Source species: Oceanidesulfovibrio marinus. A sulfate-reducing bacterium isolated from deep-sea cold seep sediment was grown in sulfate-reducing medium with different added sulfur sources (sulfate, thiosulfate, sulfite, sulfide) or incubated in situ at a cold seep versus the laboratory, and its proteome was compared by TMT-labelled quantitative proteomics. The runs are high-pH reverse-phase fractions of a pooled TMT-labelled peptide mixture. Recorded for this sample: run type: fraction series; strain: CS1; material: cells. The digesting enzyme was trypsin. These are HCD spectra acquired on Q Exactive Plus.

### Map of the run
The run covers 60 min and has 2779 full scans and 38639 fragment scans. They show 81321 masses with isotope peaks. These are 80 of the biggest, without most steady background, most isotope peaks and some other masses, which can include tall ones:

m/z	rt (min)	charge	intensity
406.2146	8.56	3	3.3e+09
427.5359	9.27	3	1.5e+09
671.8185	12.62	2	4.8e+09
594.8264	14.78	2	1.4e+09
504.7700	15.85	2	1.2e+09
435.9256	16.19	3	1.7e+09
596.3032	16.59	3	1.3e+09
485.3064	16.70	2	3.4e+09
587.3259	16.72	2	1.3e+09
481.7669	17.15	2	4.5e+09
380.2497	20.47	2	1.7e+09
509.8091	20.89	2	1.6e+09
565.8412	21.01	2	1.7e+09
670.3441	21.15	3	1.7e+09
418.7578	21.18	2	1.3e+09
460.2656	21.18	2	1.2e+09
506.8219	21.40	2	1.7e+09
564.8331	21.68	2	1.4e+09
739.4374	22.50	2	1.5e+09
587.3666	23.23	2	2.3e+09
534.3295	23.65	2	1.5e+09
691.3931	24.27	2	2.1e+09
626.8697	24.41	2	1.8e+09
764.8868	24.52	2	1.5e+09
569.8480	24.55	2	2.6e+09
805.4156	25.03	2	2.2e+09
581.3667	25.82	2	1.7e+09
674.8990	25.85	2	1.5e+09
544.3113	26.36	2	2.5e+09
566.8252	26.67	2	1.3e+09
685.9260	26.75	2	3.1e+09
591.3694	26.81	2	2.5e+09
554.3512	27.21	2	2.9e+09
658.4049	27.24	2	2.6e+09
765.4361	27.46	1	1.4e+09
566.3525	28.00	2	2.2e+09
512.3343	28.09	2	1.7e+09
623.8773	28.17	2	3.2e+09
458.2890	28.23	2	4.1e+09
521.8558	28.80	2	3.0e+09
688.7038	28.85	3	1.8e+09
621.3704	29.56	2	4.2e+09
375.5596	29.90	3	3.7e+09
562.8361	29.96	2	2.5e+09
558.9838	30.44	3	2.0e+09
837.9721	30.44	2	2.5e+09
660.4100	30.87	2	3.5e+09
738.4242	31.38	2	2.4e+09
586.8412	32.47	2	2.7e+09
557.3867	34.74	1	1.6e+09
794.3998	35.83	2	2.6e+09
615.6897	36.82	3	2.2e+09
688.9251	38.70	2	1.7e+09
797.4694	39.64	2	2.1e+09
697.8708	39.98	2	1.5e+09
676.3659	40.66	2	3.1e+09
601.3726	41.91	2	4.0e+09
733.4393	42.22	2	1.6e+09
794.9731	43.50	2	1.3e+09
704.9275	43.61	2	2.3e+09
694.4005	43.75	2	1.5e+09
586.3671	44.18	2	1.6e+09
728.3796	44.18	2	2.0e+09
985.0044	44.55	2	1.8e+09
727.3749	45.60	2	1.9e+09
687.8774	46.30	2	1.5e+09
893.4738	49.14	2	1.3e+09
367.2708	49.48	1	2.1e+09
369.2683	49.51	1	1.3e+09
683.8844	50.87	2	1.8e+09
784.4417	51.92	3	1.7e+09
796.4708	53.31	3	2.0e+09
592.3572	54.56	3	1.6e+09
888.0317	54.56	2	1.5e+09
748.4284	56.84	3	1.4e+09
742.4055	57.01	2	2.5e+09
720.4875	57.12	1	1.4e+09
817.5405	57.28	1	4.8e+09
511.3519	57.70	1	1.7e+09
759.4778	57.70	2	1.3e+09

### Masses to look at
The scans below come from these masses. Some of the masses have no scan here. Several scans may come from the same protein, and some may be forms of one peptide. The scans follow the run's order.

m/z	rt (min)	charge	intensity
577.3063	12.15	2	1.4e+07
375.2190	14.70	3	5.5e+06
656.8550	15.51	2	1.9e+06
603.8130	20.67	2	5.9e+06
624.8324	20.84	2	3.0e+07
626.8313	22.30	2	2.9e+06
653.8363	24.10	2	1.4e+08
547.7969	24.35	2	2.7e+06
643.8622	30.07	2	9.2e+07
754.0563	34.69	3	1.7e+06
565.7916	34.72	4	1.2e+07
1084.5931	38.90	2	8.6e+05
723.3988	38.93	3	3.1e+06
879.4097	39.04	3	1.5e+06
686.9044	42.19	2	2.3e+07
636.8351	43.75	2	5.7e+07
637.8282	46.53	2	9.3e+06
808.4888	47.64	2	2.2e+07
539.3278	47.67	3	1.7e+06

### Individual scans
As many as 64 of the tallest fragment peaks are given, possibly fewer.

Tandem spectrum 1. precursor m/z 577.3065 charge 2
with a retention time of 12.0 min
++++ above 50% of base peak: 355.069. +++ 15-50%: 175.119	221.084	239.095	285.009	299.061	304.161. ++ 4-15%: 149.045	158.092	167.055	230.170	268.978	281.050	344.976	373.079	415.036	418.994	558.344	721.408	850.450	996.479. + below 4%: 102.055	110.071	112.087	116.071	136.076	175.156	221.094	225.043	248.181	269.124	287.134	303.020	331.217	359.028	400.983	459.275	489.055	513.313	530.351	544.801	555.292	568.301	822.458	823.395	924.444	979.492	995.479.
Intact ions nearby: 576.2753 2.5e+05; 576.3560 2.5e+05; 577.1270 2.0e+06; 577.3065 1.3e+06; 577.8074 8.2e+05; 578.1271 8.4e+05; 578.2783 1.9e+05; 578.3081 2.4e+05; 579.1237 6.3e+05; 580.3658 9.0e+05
Explained peaks:
  102.055 E immonium
  112.087 R-17 immonium
  136.076 Y immonium
  158.092 y1-17
  175.119 y1
  230.170 intact tag
  287.134 y2-17
  304.161 y2
  331.217 b1
  459.275 b2
  530.351 a3
  558.344 b3
  568.301 p-18^2+
  721.408 b4
  822.458 a5
  823.395 y6
  850.450 b5
  979.492 b6
Proposed sequence: [+229.1629]-TQVYEER
Certainty: 99%
From: Beta-phosphoglucomutase (DQK91_13155, A0A6P1ZF19)

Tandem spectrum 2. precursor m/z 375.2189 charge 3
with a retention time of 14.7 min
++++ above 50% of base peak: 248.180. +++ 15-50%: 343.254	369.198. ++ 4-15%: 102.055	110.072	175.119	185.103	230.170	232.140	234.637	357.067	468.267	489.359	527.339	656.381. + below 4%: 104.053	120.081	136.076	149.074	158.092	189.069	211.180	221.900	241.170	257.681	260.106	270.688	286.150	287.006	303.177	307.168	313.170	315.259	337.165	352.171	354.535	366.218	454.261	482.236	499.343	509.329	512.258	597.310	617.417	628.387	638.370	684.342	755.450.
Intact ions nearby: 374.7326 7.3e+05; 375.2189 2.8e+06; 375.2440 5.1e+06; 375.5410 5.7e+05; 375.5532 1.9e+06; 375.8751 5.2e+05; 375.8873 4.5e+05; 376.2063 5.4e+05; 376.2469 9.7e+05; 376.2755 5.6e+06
Explained peaks:
  102.055 E immonium
  110.072 H immonium
  158.092 y1-17
  175.119 y1
  185.103 y3^2+
  230.170 intact tag
  232.140 y2
  234.637 y4^2+
  315.259 a1
  343.254 b1
  352.171 y3-17
  369.198 y3
  468.267 y4
  499.343 a3
  509.329 b3-18
  527.339 b3
  597.310 y5
  628.387 a4
  638.370 b4-18
  656.381 b4
  684.342 y6
  755.450 b5
Proposed sequence: [+229.1629]-LPSEVHGR
Certainty: 99%
From: Beta-phosphoglucomutase (DQK91_13155, A0A6P1ZF19)

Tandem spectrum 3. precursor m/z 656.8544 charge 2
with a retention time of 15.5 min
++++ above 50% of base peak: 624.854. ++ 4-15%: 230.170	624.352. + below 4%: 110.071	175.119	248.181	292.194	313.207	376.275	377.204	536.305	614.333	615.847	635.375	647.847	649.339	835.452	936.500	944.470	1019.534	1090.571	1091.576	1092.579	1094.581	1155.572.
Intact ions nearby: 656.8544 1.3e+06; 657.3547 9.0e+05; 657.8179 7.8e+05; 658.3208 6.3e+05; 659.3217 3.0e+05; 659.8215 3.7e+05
Explained peaks:
  230.170 intact tag
  376.275 y1
  377.204 b1
  536.305 y2
  614.333 b4-64
  624.854 p-64^2+
  635.375 y3
  647.847 p-18^2+
  835.452 y5
  936.500 y6
Proposed sequence: [+229.1629]-M[+15.9949]TAEVC[+57.0215]K[+229.1629]
Certainty: 90%
From: Beta-phosphoglucomutase (DQK91_13155, A0A6P1ZF19)

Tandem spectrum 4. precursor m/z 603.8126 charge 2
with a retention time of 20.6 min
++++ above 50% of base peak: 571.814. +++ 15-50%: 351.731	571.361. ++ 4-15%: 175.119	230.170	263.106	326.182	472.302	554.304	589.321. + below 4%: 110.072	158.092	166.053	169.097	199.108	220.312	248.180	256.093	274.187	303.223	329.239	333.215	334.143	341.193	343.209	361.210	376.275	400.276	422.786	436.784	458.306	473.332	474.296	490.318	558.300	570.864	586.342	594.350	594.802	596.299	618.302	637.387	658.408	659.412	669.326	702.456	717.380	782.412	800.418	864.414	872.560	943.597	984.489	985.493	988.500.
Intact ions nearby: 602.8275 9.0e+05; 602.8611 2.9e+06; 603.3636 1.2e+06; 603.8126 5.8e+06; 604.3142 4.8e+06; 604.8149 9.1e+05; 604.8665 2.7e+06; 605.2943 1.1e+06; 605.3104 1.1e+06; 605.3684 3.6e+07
Explained peaks:
  158.092 y1-17
  175.119 y1
  230.170 intact tag
  326.182 y3-17
  333.215 a1
  343.209 y3
  361.210 b1
  474.296 b2
  554.304 y6-64
  571.814 p-64^2+
  589.321 b3
  594.802 p-18^2+
  618.302 y6
  669.326 y7-64
  717.380 b5
  782.412 y8-64
  800.418 b6-64
  864.414 b6
Proposed sequence: [+229.1629]-MLDAGM[+15.9949]PAR
Certainty: 99%
From: Beta-phosphoglucomutase (DQK91_13155, A0A6P1ZF19)

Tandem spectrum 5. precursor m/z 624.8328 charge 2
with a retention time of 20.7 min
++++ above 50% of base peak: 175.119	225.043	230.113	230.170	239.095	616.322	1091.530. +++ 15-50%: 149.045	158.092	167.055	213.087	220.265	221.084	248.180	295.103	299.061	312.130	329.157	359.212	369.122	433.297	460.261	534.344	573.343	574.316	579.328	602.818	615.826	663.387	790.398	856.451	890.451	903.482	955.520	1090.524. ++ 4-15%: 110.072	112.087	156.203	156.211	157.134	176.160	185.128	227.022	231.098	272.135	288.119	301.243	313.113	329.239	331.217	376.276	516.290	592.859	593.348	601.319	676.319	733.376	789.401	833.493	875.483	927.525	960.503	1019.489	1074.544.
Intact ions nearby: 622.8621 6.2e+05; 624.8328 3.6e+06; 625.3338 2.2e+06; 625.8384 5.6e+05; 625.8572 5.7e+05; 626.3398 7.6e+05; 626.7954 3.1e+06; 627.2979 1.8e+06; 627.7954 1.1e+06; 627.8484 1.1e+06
Explained peaks:
  112.087 R-17 immonium
  158.092 y1-17
  175.119 y1
  230.170 intact tag
  272.135 y2-17
  329.157 y3-17
  331.217 a1
  359.212 b1
  460.261 b2
  516.290 y5
  573.343 b3
  615.826 p-18^2+
  616.322 p-17^2+
  676.319 y6
  733.376 b4
  789.401 y7
  790.398 b5
  875.483 a6
  890.451 y8
  903.482 b6
  960.503 b7
  1074.544 b8
Proposed sequence: [+229.1629]-ETIC[+57.0215]GLGNR
Certainty: 99%
From: Beta-phosphoglucomutase (DQK91_13155, A0A6P1ZF19)

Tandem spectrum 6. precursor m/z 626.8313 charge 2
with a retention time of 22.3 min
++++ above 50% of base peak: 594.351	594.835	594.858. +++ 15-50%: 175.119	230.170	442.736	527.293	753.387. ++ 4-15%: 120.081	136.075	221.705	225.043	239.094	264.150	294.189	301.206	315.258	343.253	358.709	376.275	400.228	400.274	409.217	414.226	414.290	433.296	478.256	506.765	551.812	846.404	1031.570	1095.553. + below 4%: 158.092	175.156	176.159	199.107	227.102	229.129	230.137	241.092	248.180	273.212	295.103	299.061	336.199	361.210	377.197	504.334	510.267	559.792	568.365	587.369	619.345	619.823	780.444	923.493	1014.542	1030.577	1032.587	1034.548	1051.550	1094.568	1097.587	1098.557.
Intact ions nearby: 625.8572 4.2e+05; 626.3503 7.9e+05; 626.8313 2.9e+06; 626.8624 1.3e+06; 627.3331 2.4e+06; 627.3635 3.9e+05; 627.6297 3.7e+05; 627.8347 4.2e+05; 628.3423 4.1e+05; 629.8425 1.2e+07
Explained peaks:
  136.075 Y immonium
  158.092 y1-17
  175.119 y1
  229.129 y2-17
  230.170 intact tag
  315.258 a1
  343.253 b1
  400.274 b2
  409.217 y3
  568.365 b4
  594.835 p-64^2+
  780.444 b6-64
  846.404 y8-64
  1014.542 b8-64
Proposed sequence: [+229.1629]-LGPAM[+15.9949]EYAR
Certainty: 90%
From: Beta-phosphoglucomutase (DQK91_13155, A0A6P1ZF19)

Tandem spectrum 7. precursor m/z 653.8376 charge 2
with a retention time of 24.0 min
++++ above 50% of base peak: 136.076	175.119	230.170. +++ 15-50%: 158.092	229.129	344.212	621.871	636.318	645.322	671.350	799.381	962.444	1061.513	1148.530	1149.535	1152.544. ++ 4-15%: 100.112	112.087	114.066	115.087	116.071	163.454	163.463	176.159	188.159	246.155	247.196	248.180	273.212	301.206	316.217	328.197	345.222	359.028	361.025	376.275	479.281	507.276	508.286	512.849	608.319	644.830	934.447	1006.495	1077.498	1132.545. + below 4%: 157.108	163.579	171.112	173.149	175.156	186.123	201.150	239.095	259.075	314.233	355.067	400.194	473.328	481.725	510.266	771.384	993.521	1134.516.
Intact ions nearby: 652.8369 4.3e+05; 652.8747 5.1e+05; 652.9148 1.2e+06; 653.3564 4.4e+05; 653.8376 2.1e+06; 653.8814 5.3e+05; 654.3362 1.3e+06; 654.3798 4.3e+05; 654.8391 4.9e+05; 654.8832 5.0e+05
Explained peaks:
  112.087 R-17 immonium
  136.076 Y immonium
  157.108 y1-18
  158.092 y1-17
  171.112 int. VA
  175.119 y1
  229.129 y2-17
  230.170 intact tag
  246.155 y2
  316.217 a1
  328.197 y3-17
  344.212 b1
  345.222 y3
  479.281 a2
  507.276 b2
  508.286 y4
  608.319 a3
  636.318 b3
  644.830 p-18^2+
  645.322 p-17^2+
  671.350 y5
  771.384 a4
  799.381 b4
  934.447 a5
  962.444 b5
  1061.513 b6
  1132.545 b7
Proposed sequence: [+229.1629]-NYEYYVAR
Certainty: 99%
From: Beta-phosphoglucomutase (DQK91_13155, A0A6P1ZF19)

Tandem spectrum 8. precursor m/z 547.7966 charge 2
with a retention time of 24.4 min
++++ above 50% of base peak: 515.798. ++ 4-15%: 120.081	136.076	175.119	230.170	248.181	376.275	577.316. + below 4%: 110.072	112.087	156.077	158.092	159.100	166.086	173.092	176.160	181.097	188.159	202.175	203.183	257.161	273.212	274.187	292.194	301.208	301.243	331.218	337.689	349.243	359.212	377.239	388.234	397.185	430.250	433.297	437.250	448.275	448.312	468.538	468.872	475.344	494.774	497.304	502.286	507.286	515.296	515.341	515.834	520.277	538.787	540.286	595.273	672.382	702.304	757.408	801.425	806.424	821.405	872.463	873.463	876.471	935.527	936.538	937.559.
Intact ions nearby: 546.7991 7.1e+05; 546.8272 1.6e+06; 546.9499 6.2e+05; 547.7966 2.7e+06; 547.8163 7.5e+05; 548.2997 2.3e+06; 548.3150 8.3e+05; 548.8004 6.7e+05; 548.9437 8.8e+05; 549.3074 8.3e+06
Explained peaks:
  112.087 R-17 immonium
  120.081 F immonium
  158.092 y1-17
  175.119 y1
  230.170 intact tag
  257.161 y2-17
  274.187 y2
  331.218 a1
  359.212 b1
  430.250 b2
  515.798 p-64^2+
  538.787 p-18^2+
  577.316 b3
  672.382 y6-64
  757.408 b5-64
  821.405 b5
Proposed sequence: [+229.1629]-EAFPM[+15.9949]VR
Certainty: 99%
From: Phenylacetate-coenzyme A ligase (E8L03_09840, A0ABX6NHX0)

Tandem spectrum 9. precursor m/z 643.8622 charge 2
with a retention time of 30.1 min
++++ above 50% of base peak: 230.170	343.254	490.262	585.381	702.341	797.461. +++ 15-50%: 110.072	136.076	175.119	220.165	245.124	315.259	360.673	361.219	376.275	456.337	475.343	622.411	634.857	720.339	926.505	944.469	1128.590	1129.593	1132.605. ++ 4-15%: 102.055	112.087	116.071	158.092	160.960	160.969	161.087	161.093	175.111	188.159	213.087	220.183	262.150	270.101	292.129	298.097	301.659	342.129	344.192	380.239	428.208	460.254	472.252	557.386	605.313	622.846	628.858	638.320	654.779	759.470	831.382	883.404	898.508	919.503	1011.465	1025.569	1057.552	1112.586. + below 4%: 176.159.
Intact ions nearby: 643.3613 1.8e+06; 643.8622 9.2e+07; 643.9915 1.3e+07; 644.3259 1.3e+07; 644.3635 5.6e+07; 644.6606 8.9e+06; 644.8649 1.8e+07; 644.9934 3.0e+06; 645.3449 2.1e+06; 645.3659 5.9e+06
Explained peaks:
  102.055 E immonium
  112.087 R-17 immonium
  158.092 y1-17
  175.119 y1
  213.087 int. PD
  230.170 intact tag
  245.124 y2-17
  262.150 y2
  315.259 a1
  342.129 int. EPD
  343.254 b1
  344.192 y3-17
  361.219 y3
  456.337 b2
  472.252 y4-18
  490.262 y4
  557.386 a3
  585.381 b3
  634.857 p-18^2+
  702.341 y6
  797.461 b5
  831.382 y7
  898.508 a6
  926.505 b6
  944.469 y8
  1025.569 b7
Proposed sequence: [+229.1629]-LLEPDEVSR
Certainty: 99%
From: Beta-phosphoglucomutase (DQK91_13155, A0A6P1ZF19)

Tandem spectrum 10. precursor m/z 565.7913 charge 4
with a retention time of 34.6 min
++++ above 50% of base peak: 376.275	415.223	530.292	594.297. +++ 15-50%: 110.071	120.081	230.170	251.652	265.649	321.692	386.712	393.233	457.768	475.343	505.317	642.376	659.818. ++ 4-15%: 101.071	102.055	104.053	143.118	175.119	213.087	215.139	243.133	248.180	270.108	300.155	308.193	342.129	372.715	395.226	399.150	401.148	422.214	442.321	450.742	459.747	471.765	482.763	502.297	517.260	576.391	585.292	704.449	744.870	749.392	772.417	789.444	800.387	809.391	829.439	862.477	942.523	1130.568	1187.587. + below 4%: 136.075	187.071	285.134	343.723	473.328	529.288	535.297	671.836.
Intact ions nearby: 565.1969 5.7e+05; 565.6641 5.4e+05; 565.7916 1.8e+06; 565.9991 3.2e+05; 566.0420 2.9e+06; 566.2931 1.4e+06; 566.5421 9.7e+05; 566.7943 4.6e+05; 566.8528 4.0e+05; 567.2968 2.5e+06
Explained peaks:
  102.055 E immonium
  104.053 M immonium
  110.071 H immonium
  120.081 F immonium
  136.075 Y immonium
  187.071 int. EG
  213.087 int. PD
  215.139 int. IE-28
  230.170 intact tag
  243.133 int. IE
  265.649 b2^2+
  270.108 int. GPD
  285.134 int. FH
  300.155 int. IEG
  321.692 y3^2+
  342.129 int. PDE
  376.275 y1
  386.712 b4^2+
  393.233 b1
  395.226 y4^2+
  399.150 int. GPDE
  401.148 int. MGPD
  415.223 b5^2+
  450.742 y5-18^2+
  459.747 y5^2+
  471.765 b6^2+
  502.297 a2
  505.317 y2
  517.260 y6^2+
  530.292 b2
  585.292 y8-18^2+
  594.297 y8^2+
  642.376 y3
  659.818 y9^2+
  671.836 b10^2+
  744.870 y11^2+
  772.417 b4
  789.444 y4
  800.387 y12-18^2+
  809.391 y12^2+
  829.439 b5
  942.523 b6
  1130.568 p^2+
  1187.587 y8
Proposed sequence: [+229.1629]-YHIEGIMGPDEFHEK[+229.1629]
Certainty: 99%
From: Beta-phosphoglucomutase (DQK91_13155, A0A6P1ZF19)

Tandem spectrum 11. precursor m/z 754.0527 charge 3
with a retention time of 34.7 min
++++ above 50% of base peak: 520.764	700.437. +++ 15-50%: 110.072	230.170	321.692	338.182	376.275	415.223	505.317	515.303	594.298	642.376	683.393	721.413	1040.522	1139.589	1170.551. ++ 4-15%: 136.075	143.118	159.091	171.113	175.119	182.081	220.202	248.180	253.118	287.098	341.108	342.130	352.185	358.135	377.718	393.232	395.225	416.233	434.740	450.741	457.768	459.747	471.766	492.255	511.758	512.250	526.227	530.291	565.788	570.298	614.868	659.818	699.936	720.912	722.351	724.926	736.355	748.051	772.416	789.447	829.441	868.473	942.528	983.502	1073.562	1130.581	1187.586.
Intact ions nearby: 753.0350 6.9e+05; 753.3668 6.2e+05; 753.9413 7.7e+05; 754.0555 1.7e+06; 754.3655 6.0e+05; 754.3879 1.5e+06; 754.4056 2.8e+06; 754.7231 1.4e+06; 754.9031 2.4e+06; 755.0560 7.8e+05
Same neutral mass as scan 10, in a different charge state and at about the same time. The peaks in common include scan 10's y3, y3^2+, y4, y4^2+, y5^2+, y8, y8^2+ and y9^2+.
Explained peaks:
  110.072 H immonium
  136.075 Y immonium
  230.170 intact tag
  321.692 y3^2+
  342.130 int. PDE
  376.275 y1
  393.232 b1
  395.225 y4^2+
  415.223 b5^2+
  450.741 y5-18^2+
  459.747 y5^2+
  471.766 b6^2+
  505.317 y2
  530.291 b2
  594.298 y8^2+
  642.376 y3
  659.818 y9^2+
  736.355 b11^2+
  748.051 p-18^3+
  772.416 b4
  789.447 y4
  829.441 b5
  942.528 b6
  1073.562 b7
  1130.581 b8
  1170.551 y8-17
  1187.586 y8
Proposed sequence: [+229.1629]-YHIEGIMGPDEFHEK[+229.1629]
Certainty: 99%
From: Beta-phosphoglucomutase (DQK91_13155, A0A6P1ZF19)

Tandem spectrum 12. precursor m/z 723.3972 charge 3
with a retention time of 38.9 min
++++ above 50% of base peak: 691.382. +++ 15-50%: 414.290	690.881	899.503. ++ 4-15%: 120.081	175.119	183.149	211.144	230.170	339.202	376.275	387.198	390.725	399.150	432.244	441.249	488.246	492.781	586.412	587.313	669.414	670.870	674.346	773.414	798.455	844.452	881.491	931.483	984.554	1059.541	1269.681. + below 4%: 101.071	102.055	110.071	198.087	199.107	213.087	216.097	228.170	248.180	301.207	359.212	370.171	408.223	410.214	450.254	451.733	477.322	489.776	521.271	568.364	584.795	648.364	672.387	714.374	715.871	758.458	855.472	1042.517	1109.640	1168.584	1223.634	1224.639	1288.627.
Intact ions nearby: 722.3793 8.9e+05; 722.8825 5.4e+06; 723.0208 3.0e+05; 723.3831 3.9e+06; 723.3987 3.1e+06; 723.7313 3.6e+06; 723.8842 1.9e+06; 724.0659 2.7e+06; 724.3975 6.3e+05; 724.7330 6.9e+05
Explained peaks:
  101.071 Q immonium
  102.055 E immonium
  175.119 y1
  230.170 intact tag
  301.207 b1
  339.202 int. PIQ
  370.171 y3-17
  387.198 y3
  414.290 b2
  488.246 y4
  521.271 y10-18^2+
  568.364 b4
  587.313 y5
  669.414 b5
  674.346 y6
  773.414 y7
  798.455 b6
  844.452 y8
  881.491 b7-18
  899.503 b7
  931.483 y9
  1042.517 y10-17
  1059.541 y10
  1109.640 b9
  1269.681 y12
Proposed sequence: [+229.1629]-ALPGTETPIQSAVSVTPDR
Certainty: 99%
From: Prepilin-type N-terminal cleavage/methylation domain-containing protein (DQK91_00665, A0A6P1ZKK0)

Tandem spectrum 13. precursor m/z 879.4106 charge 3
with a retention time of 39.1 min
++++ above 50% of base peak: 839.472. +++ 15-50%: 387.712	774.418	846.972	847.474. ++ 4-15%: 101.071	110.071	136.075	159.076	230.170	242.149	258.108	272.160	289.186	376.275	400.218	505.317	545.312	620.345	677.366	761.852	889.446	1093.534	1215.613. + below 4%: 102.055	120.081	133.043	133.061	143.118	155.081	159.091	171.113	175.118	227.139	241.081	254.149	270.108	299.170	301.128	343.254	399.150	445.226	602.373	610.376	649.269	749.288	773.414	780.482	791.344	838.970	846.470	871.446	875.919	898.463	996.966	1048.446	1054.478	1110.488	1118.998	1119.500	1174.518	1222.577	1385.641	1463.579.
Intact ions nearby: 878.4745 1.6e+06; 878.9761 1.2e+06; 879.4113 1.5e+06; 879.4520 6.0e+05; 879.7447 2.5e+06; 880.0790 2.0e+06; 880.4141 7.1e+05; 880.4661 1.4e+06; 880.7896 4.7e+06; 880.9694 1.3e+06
Explained peaks:
  101.071 Q immonium
  102.055 E immonium
  110.071 H immonium
  120.081 F immonium
  136.075 Y immonium
  143.118 int. GL-28
  155.081 int. PG
  159.076 b2
  159.091 W immonium
  171.113 int. GL
  230.170 intact tag
  242.149 int. LQ
  254.149 b3-18
  258.108 int. QE
  270.108 int. DPG
  272.160 b3
  299.170 int. GLQ
  301.128 int. WN
  376.275 y1
  387.712 y5^2+
  399.150 int. PGDE
  400.218 b4
  445.226 y6^2+
  505.317 y2
  620.345 y3
  677.366 y4
  761.852 y11^2+
  774.418 y5
  889.446 y6
  996.966 y15^2+
  1054.478 y16^2+
  1093.534 y8
  1110.488 y17-17^2+
  1118.998 y17^2+
  1119.500 y17^2+ M+1
  1174.518 y18-17^2+
  1222.577 y9
  1385.641 y10
Proposed sequence: TGLQEDGWNLHYEGFDPGDEK[+229.1629]
Certainty: 99%
From: Beta-phosphoglucomutase (DQK91_13155, A0A6P1ZF19)

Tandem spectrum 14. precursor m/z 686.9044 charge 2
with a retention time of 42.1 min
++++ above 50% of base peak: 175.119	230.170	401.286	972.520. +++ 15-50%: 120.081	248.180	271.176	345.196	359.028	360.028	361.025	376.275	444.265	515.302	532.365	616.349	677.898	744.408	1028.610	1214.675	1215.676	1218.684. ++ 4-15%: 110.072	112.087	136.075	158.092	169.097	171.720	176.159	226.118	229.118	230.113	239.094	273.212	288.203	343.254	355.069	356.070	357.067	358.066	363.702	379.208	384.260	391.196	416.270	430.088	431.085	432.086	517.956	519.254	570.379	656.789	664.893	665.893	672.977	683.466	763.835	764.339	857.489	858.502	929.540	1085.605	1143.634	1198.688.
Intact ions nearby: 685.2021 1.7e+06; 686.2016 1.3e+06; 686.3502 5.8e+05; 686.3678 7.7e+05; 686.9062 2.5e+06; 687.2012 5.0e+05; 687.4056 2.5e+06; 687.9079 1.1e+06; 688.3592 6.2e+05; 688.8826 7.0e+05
Explained peaks:
  112.087 R-17 immonium
  158.092 y1-17
  175.119 y1
  229.118 int. LD
  230.113 int. TQ
  230.170 intact tag
  271.176 y2-17
  288.203 y2
  345.196 b1
  384.260 y3-17
  401.286 y3
  416.270 a2
  444.265 b2
  515.302 b3
  616.349 b4
  677.898 p-18^2+
  744.408 b5
  857.489 b6
  858.502 y7
  929.540 y8
  972.520 b7
  1028.610 y9
  1085.605 b8
  1198.688 b9
Proposed sequence: [+229.1629]-DVATQLDLLR
Certainty: 99%
From: Prepilin-type N-terminal cleavage/methylation domain-containing protein (DQK91_00665, A0A6P1ZKK0)

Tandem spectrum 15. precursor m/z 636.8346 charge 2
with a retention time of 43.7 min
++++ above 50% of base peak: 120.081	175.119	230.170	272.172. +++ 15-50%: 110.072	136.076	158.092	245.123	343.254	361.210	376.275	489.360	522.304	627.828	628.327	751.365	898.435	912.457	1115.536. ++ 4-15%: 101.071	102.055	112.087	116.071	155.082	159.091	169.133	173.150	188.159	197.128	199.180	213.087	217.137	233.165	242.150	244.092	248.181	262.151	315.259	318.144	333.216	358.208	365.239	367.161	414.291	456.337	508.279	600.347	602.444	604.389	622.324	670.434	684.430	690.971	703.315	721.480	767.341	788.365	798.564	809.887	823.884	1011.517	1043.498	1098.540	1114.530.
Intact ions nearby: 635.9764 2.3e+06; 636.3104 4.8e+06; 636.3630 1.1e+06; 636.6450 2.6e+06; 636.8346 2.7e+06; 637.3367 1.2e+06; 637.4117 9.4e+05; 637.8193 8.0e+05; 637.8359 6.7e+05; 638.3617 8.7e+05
Explained peaks:
  102.055 E immonium
  112.087 R-17 immonium
  120.081 F immonium
  158.092 y1-17
  175.119 y1
  230.170 intact tag
  244.092 int. NE
  245.123 y2-17
  262.151 y2
  333.216 a1
  358.208 y3-17
  361.210 b1
  508.279 b2
  522.304 y4
  622.324 b3
  627.828 p-18^2+
  628.327 p-17^2+
  751.365 b4
  898.435 b5
  912.457 y7
  1011.517 b6
  1098.540 b7
Proposed sequence: [+229.1629]-MFNEFLSR
Certainty: 99%
From: Beta-phosphoglucomutase (DQK91_13155, A0A6P1ZF19)

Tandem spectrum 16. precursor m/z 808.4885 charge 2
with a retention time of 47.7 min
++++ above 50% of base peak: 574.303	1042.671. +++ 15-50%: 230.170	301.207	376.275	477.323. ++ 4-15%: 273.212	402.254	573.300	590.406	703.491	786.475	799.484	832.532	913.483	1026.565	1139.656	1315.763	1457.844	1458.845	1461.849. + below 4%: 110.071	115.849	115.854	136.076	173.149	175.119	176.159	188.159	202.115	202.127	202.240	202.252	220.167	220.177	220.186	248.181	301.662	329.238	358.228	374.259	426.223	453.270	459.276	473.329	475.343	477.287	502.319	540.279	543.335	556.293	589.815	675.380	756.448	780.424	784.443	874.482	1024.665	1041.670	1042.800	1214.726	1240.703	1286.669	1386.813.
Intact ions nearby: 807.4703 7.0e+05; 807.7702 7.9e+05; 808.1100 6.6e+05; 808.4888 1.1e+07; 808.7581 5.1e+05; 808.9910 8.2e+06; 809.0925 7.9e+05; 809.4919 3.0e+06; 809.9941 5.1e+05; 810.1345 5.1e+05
Explained peaks:
  230.170 intact tag
  273.212 a1
  301.207 b1
  374.259 a2
  376.275 y1
  402.254 b2
  453.270 int. PIEL
  459.276 b3
  477.323 y2
  556.293 b4-18
  574.303 b4
  590.406 y3
  703.491 y4
  756.448 a6
  784.443 b6
  799.484 p-18^2+
  832.532 y5
  913.483 b7
  1024.665 y7-18
  1026.565 b8
  1042.671 y7
  1139.656 b9
  1214.726 y9
  1240.703 b10
  1315.763 y10
Proposed sequence: [+229.1629]-ATGDPIELLTK[+229.1629]
Certainty: 99%
From: Beta-phosphoglucomutase (DQK91_13155, A0A6P1ZF19)

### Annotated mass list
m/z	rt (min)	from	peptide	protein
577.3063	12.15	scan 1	[+229.1629]-TQVYEER	Beta-phosphoglucomutase (A0A6P1ZF19)
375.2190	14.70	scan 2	[+229.1629]-LPSEVHGR	Beta-phosphoglucomutase (A0A6P1ZF19)
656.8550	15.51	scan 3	[+229.1629]-M[+15.9949]TAEVC[+57.0215]K[+229.1629]	Beta-phosphoglucomutase (A0A6P1ZF19)
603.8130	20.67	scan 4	[+229.1629]-MLDAGM[+15.9949]PAR	Beta-phosphoglucomutase (A0A6P1ZF19)
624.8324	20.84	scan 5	[+229.1629]-ETIC[+57.0215]GLGNR	Beta-phosphoglucomutase (A0A6P1ZF19)
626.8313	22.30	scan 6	[+229.1629]-LGPAM[+15.9949]EYAR	Beta-phosphoglucomutase (A0A6P1ZF19)
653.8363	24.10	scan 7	[+229.1629]-NYEYYVAR	Beta-phosphoglucomutase (A0A6P1ZF19)
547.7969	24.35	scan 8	[+229.1629]-EAFPM[+15.9949]VR	Phenylacetate-coenzyme A ligase (A0ABX6NHX0)
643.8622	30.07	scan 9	[+229.1629]-LLEPDEVSR	Beta-phosphoglucomutase (A0A6P1ZF19)
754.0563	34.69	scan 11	[+229.1629]-YHIEGIMGPDEFHEK[+229.1629]	Beta-phosphoglucomutase (A0A6P1ZF19)
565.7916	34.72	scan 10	[+229.1629]-YHIEGIMGPDEFHEK[+229.1629]	Beta-phosphoglucomutase (A0A6P1ZF19)
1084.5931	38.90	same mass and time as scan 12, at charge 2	[+229.1629]-ALPGTETPIQSAVSVTPDR	Prepilin-type N-terminal cleavage/methylation domain-containing protein (A0A6P1ZKK0)
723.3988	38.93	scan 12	[+229.1629]-ALPGTETPIQSAVSVTPDR	Prepilin-type N-terminal cleavage/methylation domain-containing protein (A0A6P1ZKK0)
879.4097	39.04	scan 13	TGLQEDGWNLHYEGFDPGDEK[+229.1629]	Beta-phosphoglucomutase (A0A6P1ZF19)
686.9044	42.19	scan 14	[+229.1629]-DVATQLDLLR	Prepilin-type N-terminal cleavage/methylation domain-containing protein (A0A6P1ZKK0)
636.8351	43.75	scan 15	[+229.1629]-MFNEFLSR	Beta-phosphoglucomutase (A0A6P1ZF19)
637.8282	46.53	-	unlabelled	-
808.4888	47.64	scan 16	[+229.1629]-ATGDPIELLTK[+229.1629]	Beta-phosphoglucomutase (A0A6P1ZF19)
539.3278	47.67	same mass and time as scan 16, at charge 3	[+229.1629]-ATGDPIELLTK[+229.1629]	Beta-phosphoglucomutase (A0A6P1ZF19)

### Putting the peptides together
- Scans 1, 2, 3, 4, 5, 6, 7, 9, 10, 11, 13, 15 and 16: 12 peptides of Beta-phosphoglucomutase (DQK91_13155, A0A6P1ZF19). These scans cover residues 1-7, 31-38, 92-100, 252-272, 313-320, 471-477, 592-600, 641-649, 742-756, 884-892 and 900-918 of its 1059 residues.
- Scans 12 and 14: 2 peptides of Prepilin-type N-terminal cleavage/methylation domain-containing protein (DQK91_00665, A0A6P1ZKK0). These scans cover residues 43-52 and 88-106 of its 155 residues.